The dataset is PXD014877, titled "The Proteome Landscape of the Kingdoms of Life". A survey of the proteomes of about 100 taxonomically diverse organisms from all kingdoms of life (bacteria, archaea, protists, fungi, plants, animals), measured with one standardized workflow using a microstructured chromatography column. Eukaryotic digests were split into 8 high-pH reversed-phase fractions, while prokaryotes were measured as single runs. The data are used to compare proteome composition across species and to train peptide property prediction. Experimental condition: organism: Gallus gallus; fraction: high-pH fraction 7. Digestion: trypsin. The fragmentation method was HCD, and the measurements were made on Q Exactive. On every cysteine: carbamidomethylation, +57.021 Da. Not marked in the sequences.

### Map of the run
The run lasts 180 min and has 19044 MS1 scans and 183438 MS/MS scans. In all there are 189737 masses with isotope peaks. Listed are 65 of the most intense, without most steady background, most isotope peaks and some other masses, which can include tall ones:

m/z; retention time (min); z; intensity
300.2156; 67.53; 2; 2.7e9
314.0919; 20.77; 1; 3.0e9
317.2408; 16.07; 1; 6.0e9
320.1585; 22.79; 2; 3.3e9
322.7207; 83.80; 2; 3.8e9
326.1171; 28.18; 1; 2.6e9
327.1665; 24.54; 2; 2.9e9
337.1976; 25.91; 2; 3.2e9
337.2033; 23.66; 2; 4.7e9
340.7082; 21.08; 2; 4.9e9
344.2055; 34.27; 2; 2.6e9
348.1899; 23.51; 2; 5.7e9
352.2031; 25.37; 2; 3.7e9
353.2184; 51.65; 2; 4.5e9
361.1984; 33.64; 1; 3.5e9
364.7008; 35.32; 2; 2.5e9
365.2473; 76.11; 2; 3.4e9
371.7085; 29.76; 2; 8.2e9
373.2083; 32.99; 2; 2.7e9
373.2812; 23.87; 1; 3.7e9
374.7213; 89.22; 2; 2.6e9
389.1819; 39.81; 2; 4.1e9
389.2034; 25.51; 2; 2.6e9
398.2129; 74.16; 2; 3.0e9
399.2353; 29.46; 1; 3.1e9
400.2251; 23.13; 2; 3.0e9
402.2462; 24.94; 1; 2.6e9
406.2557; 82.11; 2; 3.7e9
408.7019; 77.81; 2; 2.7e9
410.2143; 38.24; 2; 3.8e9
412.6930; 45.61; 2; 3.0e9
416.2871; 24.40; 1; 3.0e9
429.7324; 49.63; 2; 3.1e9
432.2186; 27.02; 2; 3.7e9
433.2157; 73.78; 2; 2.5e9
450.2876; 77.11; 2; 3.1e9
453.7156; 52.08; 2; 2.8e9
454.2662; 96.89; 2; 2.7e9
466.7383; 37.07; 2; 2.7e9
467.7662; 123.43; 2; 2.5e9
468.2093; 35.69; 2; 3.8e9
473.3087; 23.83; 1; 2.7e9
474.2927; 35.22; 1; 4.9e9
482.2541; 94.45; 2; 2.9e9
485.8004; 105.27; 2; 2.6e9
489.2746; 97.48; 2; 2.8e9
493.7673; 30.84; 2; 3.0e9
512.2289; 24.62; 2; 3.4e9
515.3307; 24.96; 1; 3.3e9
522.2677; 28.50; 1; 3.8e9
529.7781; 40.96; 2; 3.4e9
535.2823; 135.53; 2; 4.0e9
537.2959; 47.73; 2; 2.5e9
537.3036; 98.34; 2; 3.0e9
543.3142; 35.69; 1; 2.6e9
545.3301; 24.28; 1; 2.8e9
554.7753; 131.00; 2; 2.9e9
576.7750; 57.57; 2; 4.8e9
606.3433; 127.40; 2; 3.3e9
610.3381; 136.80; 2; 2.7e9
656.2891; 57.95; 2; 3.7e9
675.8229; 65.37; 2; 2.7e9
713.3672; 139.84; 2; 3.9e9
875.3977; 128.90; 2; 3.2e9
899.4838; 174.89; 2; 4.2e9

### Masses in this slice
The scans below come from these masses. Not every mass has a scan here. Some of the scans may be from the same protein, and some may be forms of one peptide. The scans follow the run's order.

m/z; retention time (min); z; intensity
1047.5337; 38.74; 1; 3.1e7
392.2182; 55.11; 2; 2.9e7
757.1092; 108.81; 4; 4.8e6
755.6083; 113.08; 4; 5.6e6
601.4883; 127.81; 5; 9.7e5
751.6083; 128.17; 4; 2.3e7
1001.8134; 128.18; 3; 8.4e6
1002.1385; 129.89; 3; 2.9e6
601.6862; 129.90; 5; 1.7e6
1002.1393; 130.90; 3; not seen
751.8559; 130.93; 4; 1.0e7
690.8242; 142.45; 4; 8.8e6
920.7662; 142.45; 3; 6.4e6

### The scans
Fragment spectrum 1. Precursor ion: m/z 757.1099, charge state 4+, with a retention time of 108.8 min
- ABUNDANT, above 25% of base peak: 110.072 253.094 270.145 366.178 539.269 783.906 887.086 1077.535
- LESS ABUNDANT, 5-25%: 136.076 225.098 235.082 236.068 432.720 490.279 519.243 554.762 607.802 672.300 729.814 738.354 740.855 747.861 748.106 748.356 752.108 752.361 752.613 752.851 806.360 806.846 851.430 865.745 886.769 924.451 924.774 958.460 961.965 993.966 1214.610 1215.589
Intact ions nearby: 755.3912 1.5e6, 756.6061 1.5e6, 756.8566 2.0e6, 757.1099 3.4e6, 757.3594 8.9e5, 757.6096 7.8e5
Peak labels:
ion	m/z
y7	738.35
y8 +L	851.43
y10 +PE	1077.54
y10^2+	539.27
y11^2+ +H	607.80
y15^2+	783.91
b2 +DH	253.09
b3 +L	366.18
b2-H2O	235.08
a2	225.10
prec-NH3^4+	752.85
internal-PGVVH	490.28
imm H	110.07
imm Y	136.08
Hits:
  DHLTAATHWASMDPGVVHPELNGAAYSR and a sodium ion in place of a proton (+21.982 Da), position not fixed by the fragments [tentative, 40%]
Protein: C-terminal binding protein 1 (CTBP1, A0A8V0YVU5), if the peptide is right

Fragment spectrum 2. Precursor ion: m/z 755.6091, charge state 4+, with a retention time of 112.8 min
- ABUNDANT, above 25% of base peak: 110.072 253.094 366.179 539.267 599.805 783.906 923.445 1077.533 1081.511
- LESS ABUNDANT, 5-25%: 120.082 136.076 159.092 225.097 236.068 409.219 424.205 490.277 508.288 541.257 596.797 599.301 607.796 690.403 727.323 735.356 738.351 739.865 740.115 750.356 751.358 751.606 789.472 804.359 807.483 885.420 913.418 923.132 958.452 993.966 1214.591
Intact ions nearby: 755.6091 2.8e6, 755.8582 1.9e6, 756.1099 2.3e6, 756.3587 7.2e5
Peak labels:
ion	m/z
y7	738.35
y10 +PEL	1077.53
y10^2+	539.27
y11 +H	1214.59
y11^2+	607.80
y15^2+	783.91
y18^2+ +SM[Oxidation]D	958.45
y19^2+ +A	993.97
y25^3+	885.42
y26^3+ +L	923.13
b2 +DH	253.09
b3 +L	366.18
b8^2+	424.21
b13^2+	727.32
b15^2+ +PG	804.36
a2	225.10
prec-NH3^4+	751.36
internal-PGVVH	490.28
imm H	110.07
imm Y	136.08
imm W	159.09
prec-NH3^4+ 13C	751.61
Hits:
  DHLTAATHWASM[Oxidation]DPGVVHPELNGAAYSR [good, 90%]
Protein: C-terminal binding protein 1 (CTBP1, A0A8V0YVU5)

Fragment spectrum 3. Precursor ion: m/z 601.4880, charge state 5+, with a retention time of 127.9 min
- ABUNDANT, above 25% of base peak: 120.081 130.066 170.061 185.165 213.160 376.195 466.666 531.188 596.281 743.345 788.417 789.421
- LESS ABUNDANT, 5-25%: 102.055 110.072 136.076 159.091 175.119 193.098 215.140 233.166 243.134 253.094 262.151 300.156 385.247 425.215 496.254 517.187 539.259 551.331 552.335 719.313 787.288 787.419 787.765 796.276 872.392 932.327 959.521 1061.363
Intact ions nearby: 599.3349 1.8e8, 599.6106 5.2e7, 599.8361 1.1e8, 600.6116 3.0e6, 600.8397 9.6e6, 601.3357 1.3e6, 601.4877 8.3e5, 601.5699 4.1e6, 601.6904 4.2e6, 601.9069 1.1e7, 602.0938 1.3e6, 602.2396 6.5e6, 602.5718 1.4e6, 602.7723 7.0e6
Peak labels:
ion	m/z
y1 +R	175.12
y2 +S	262.15
y3 +Y	425.22
y4 +A	496.25
b2 +DH	253.09
b11^2+	596.28
b13^2+ +MD	719.31
imm E	102.06
imm H	110.07
imm Y	136.08
imm W	159.09
Hits:
  DHLTAATHWASMDPGVVHPELNGAAYSR [good, 90%]
Protein: C-terminal binding protein 1 (CTBP1, A0A8V0YVU5)

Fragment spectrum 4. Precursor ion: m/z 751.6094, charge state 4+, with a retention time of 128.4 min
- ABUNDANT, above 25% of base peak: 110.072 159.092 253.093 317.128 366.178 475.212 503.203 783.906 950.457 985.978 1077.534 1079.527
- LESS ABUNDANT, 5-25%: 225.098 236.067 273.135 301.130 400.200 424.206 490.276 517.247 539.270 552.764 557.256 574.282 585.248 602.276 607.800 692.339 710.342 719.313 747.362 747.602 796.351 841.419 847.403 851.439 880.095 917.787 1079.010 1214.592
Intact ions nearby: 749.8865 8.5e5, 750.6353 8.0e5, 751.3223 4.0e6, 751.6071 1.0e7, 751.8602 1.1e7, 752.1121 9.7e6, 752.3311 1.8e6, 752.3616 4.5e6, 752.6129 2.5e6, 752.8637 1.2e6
Relative to scan 2, this peptide measures about 16.00 Da lighter. Recurring here: scan 2's b2, b3, b8^2+, y10, y10^2+, y11, y11^2+ and y15^2+. Moved by the same mass, divided by the ion's charge: that scan's b13^2+ to 719.31, b15^2+ to 796.35, y18^2+ to 950.46, y19^2+ to 985.98, y25^3+ to 880.10.
Peak labels:
ion	m/z
y8	851.44
y10 +PE	1077.53
y10^2+	539.27
y11 +H	1214.59
y11^2+	607.80
y15^2+	783.91
y16^2+ +D	841.42
y18^2+ +SM	950.46
y19^2+ +A	985.98
y20^2+ +W	1079.01
y25^3+	880.10
y26^3+ +L	917.79
b2 +DH	253.09
b3 +L	366.18
b7	710.34
b8 +H	847.40
b8^2+	424.21
b9^2+ +W	517.25
b10^2+ +A	552.76
b13^2+ +SMD	719.31
b15^2+ +PG	796.35
b7-H2O	692.34
a2	225.10
internal-PGVVH	490.28
imm H	110.07
imm W	159.09
Hits:
  DHLTAATHWASMDPGVVHPELNGAAYSR [good, 90%]
Protein: C-terminal binding protein 1 (CTBP1, A0A8V0YVU5)

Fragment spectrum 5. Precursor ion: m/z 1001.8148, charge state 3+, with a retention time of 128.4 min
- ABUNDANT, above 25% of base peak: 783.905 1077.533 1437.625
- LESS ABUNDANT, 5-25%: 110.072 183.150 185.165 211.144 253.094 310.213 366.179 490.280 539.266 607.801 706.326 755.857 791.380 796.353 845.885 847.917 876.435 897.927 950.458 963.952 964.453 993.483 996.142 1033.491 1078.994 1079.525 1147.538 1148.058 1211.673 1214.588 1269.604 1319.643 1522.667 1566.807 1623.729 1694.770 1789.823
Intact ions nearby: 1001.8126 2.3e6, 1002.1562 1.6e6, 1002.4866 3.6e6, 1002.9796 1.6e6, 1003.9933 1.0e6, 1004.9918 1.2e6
The same neutral mass as scan 4, in a different charge state and at about the same time. The peaks in common include scan 4's b3, b15^2+, y10, y10^2+, y11, y11^2+, y15^2+ and y18^2+.
Peak labels:
ion	m/z
y10	1077.53
y10^2+	539.27
y11 +H	1214.59
y11^2+	607.80
y15	1566.81
y15^2+	783.91
y18^2+ +SMD	950.46
y21^2+ +HWA	1147.54
y25^2+	1319.64
b2 +DH	253.09
b3 +L	366.18
b9	1033.49
b13	1437.63
b15^2+ +PG	796.35
b16^2+ +V	845.89
b17 +V	1789.82
b18^2+ +H	963.95
y17-H2O^2+	897.93
prec-NH3^3+	996.14
internal-PGVVH	490.28
imm H	110.07
b18^2+ 13C	964.45
Hits:
  DHLTAATHWASMDPGVVHPELNGAAYSR [good, 90%]
Protein: C-terminal binding protein 1 (CTBP1, A0A8V0YVU5)

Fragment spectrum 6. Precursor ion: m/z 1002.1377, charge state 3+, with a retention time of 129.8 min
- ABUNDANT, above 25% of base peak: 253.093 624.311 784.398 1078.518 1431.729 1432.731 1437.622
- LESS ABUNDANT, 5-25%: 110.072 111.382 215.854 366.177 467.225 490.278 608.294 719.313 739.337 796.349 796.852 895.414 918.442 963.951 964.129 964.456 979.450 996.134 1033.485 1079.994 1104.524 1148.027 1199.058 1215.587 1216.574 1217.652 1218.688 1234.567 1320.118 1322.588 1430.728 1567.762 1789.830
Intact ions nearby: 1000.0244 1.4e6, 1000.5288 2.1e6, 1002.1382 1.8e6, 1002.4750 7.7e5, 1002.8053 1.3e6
Relative to scan 5, the neutral mass is about 0.97 Da heavier. The peaks in common include scan 5's b2, b3, b9, b13, b15^2+, b17 and b18^2+. Shifted by that mass, divided by the ion's charge: scan 5's y10 to 1078.52, y11^2+ to 608.29, y15^2+ to 784.40, y21^2+ to 1148.03, y25^2+ to 1320.12.
Peak labels:
ion	m/z
y6	624.31
y7 +N[Deamidated]	739.34
y10 +PEL	1078.52
y11 +H	1215.59
y11^2+	608.29
y15^2+	784.40
y21^2+	1148.03
y25^2+	1320.12
b2 +DH	253.09
b3 +L	366.18
b4 +T	467.23
b9	1033.49
b10 +A	1104.52
b12 +SM	1322.59
b13 +D	1437.62
b13^2+	719.31
b15^2+ +PG	796.35
b17 +VV	1789.83
b17^2+	895.41
b18^2+ +H	963.95
prec-H2O^3+	996.13
internal-PGVVH	490.28
imm H	110.07
b15^2+ 13C	796.85
Hits:
  DHLTAATHWASMDPGVVHPELN[Deamidated]GAAYSR [good, 90%]
Protein: C-terminal binding protein 1 (CTBP1, A0A8V0YVU5)

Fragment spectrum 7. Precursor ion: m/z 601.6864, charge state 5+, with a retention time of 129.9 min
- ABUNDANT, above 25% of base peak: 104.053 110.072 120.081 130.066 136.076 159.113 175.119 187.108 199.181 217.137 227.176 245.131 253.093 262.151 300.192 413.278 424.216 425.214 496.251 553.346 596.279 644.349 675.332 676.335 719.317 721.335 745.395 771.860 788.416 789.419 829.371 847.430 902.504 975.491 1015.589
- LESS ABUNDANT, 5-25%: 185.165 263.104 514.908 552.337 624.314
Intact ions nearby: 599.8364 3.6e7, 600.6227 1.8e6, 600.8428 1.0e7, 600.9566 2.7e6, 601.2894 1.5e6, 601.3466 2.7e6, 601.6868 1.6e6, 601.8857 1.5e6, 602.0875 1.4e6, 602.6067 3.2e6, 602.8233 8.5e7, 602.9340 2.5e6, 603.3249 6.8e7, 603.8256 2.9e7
The same neutral mass as scan 6, in a different charge state and at about the same time. The peaks in common include scan 6's b2, b13^2+ and y6.
Peak labels:
ion	m/z
y1 +R	175.12
y2 +S	262.15
y3 +Y	425.21
y4 +A	496.25
y6 +GA	624.31
b2 +DH	253.09
b11^2+	596.28
b13^2+ +MD	719.32
y7-H2O	721.34
imm M	104.05
imm H	110.07
imm Y	136.08
Hits:
  DHLTAATHWASMDPGVVHPELN[Deamidated]GAAYSR [fair, 65%]
Protein: C-terminal binding protein 1 (CTBP1, A0A8V0YVU5), if the peptide is right

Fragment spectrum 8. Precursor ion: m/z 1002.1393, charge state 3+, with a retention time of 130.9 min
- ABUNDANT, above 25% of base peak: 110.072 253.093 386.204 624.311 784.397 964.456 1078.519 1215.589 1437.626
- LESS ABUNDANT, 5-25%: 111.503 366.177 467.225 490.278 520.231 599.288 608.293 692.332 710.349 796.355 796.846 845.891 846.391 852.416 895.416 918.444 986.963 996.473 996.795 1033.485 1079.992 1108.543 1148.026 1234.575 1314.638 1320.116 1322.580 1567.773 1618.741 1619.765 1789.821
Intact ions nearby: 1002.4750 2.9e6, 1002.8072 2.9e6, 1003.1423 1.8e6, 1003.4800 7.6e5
Same precursor as scan 6. Recurring here: that scan's b17^2+, y6, y10, y11, y11^2+, y15^2+, y21^2+ and y25^2+.
Peak labels:
ion	m/z
y6	624.31
y8 +LN[Deamidated]	852.42
y10 +PE	1078.52
y11 +H	1215.59
y11^2+	608.29
y12 +V	1314.64
y15 +PGV	1567.77
y15^2+	784.40
y21^2+	1148.03
y25^2+	1320.12
b2 +DH	253.09
b3 +L	366.18
b4 +T	467.23
b7 +AAT	710.35
b9 +HW	1033.49
b12 +ASM	1322.58
b13 +D	1437.63
b15^2+ +PG	796.36
b16^2+ +V	845.89
b17 +V	1789.82
b17^2+	895.42
y11-H2O^2+	599.29
b7-H2O	692.33
prec-NH3^3+	996.47
internal-PGVVH	490.28
imm H	110.07
b16^2+ 13C	846.39
Hits:
  DHLTAATHWASMDPGVVHPELN[Deamidated]GAAYSR [good, 90%]
Protein: C-terminal binding protein 1 (CTBP1, A0A8V0YVU5)

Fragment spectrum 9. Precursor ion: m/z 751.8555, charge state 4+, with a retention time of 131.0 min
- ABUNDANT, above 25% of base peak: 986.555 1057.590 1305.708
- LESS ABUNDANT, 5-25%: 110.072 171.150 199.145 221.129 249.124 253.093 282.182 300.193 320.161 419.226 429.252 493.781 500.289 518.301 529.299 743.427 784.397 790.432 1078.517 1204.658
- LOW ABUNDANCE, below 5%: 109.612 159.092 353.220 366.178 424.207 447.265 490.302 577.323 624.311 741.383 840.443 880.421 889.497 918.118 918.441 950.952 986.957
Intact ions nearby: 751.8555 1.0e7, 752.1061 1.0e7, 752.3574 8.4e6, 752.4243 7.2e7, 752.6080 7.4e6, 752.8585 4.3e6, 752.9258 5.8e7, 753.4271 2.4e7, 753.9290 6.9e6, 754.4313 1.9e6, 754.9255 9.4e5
The same neutral mass as scan 6, at another charge. Shared peaks include scan 6's b2, b3, y6, y10 and y15^2+.
Peak labels:
ion	m/z
y6	624.31
y10	1078.52
y15^2+	784.40
y18^2+ +SMD	950.95
y25^3+	880.42
y26^3+ +L	918.12
b2 +DH	253.09
b3 +L	366.18
b8^2+	424.21
imm H	110.07
imm W	159.09
Hits:
  DHLTAATHWASMDPGVVHPELN[Deamidated]GAAYSR [fair, 80%]
Protein: C-terminal binding protein 1 (CTBP1, A0A8V0YVU5), if the peptide is right

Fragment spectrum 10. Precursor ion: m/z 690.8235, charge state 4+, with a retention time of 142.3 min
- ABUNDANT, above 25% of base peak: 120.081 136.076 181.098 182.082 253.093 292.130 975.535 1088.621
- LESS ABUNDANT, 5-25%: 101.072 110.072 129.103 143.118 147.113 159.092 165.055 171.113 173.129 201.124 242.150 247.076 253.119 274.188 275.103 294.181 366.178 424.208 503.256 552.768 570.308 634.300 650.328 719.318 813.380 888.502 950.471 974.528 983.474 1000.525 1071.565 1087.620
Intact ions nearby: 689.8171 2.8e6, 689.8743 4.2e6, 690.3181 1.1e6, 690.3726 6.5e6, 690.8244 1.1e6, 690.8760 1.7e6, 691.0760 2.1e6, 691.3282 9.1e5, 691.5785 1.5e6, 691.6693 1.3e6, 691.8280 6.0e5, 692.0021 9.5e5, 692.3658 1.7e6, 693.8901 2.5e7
Relative to scan 3, the neutral mass is about 243.14 Da lighter. Recurring here: that scan's b2 and b13^2+. Shifted by that mass: scan 3's y3 to 182.08 (y1 here), y4 to 253.12 (y2 here).
Peak labels:
ion	m/z
y1 +Y	182.08
y2 +A	253.12
b2 +DH	253.09
b3 +L	366.18
b8^2+	424.21
b10^2+ +WA	552.77
b13^2+ +SMD	719.32
imm H	110.07
imm Y	136.08
imm W	159.09
Hits:
  DHLTAATHWASMDPGVVHPELNGAAY [good, 90%]
Protein: C-terminal binding protein 1 (CTBP1, A0A8V0YVU5)

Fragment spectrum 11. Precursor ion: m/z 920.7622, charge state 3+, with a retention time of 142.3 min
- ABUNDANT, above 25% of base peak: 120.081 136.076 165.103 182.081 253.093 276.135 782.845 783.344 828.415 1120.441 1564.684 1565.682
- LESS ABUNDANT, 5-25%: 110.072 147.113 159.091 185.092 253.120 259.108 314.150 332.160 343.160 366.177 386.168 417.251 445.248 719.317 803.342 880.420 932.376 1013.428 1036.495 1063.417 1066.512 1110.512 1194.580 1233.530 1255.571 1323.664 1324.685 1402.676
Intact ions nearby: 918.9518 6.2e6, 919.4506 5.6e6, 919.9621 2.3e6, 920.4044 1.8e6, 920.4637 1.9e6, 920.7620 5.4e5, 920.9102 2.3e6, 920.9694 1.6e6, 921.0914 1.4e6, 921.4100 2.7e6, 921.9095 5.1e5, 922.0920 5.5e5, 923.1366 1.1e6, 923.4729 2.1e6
Same neutral mass as scan 10, in a different charge state and at about the same time. Recurring here: that scan's b2, b3, b13^2+, y1 and y2.
Peak labels:
ion	m/z
y1 +Y	182.08
y2 +A	253.12
y13	1323.66
b2 +DH	253.09
b3 +L	366.18
b13^2+	719.32
imm H	110.07
imm Y	136.08
imm W	159.09
Hits:
  DHLTAATHWASMDPGVVHPELNGAAY [tentative, 60%]
Protein: C-terminal binding protein 1 (CTBP1, A0A8V0YVU5), if the peptide is right

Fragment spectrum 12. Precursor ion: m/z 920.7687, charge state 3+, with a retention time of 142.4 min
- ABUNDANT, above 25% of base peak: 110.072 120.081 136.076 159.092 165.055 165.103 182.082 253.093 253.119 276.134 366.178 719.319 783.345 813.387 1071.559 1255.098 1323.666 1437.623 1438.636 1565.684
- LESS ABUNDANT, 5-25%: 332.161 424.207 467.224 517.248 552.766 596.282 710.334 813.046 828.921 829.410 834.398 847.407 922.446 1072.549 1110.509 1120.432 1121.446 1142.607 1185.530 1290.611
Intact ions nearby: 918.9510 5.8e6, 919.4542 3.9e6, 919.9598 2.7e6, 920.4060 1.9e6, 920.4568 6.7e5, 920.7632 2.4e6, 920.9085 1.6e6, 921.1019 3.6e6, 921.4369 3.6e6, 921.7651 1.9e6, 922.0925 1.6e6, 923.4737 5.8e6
Same neutral mass as scan 10, at another charge and at about the same time. The peaks in common include that scan's b2, b3, b8^2+, b10^2+, b13^2+, y1 and y2.
Peak labels:
ion	m/z
y1 +Y	182.08
y2 +A	253.12
y8	834.40
y13	1323.67
b2 +DH	253.09
b3 +L	366.18
b4 +T	467.22
b8	847.41
b8^2+	424.21
b9^2+ +W	517.25
b10^2+ +A	552.77
b11^2+ +S	596.28
b13 +MD	1437.62
b13^2+	719.32
imm H	110.07
imm Y	136.08
imm W	159.09
b13 13C	1438.64
Hits:
  DHLTAATHWASMDPGVVHPELNGAAY [good, 90%]
Protein: C-terminal binding protein 1 (CTBP1, A0A8V0YVU5)

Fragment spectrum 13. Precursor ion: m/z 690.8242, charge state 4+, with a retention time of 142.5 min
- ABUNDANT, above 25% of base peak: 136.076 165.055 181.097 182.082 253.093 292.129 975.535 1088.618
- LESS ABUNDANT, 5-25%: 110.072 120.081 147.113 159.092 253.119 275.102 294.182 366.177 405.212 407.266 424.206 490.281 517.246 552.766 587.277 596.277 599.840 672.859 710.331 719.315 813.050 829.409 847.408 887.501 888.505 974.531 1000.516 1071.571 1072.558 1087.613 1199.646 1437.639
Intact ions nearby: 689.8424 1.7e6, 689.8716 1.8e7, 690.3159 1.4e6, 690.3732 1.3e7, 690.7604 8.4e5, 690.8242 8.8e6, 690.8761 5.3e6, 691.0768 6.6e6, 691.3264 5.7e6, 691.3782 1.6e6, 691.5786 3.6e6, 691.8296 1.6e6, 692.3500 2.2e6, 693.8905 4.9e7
Same precursor as scan 10 and at about the same time. Shared peaks include scan 10's b2, b3, b8^2+, b10^2+, b13^2+, y1 and y2.
Peak labels:
ion	m/z
y1 +Y	182.08
y2 +A	253.12
b2 +DH	253.09
b3 +L	366.18
b8	847.41
b8^2+	424.21
b9^2+ +W	517.25
b10^2+ +A	552.77
b11^2+ +S	596.28
b13^2+ +MD	719.32
b23^3+	813.05
b11-H2O^2+	587.28
internal-PGVVH	490.28
imm H	110.07
imm Y	136.08
imm W	159.09
Hits:
  DHLTAATHWASMDPGVVHPELNGAAY [good, 90%]
Protein: C-terminal binding protein 1 (CTBP1, A0A8V0YVU5)

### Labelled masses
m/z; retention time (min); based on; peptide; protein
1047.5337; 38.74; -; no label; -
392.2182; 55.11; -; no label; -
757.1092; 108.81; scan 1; DHLTAATHWASMDPGVVHPELNGAAYSR, carrying a sodium ion in place of a proton (+21.982 Da) at an undetermined site (only a guess); CTBP1, if the peptide is right
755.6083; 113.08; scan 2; DHLTAATHWASM[Oxidation]DPGVVHPELNGAAYSR; CTBP1
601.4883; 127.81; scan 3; DHLTAATHWASMDPGVVHPELNGAAYSR; CTBP1
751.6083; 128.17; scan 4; DHLTAATHWASMDPGVVHPELNGAAYSR; CTBP1
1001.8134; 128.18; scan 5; DHLTAATHWASMDPGVVHPELNGAAYSR; CTBP1
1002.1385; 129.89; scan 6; DHLTAATHWASMDPGVVHPELN[Deamidated]GAAYSR; CTBP1
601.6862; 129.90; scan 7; DHLTAATHWASMDPGVVHPELN[Deamidated]GAAYSR (uncertain); CTBP1, if the peptide is right
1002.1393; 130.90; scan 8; DHLTAATHWASMDPGVVHPELN[Deamidated]GAAYSR; CTBP1
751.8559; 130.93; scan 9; DHLTAATHWASMDPGVVHPELN[Deamidated]GAAYSR (uncertain); CTBP1, if the peptide is right
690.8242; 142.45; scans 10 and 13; DHLTAATHWASMDPGVVHPELNGAAY; CTBP1
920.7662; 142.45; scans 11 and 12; DHLTAATHWASMDPGVVHPELNGAAY; CTBP1

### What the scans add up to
- Scans 2, 3, 4, 5, 6, 8, 10, 12 and 13: 2 peptides of C-terminal binding protein 1 (CTBP1, A0A8V0YVU5). These scans cover residues 363-390 of its 450 residues. Scans 1, 7, 9 and 11 may belong here too.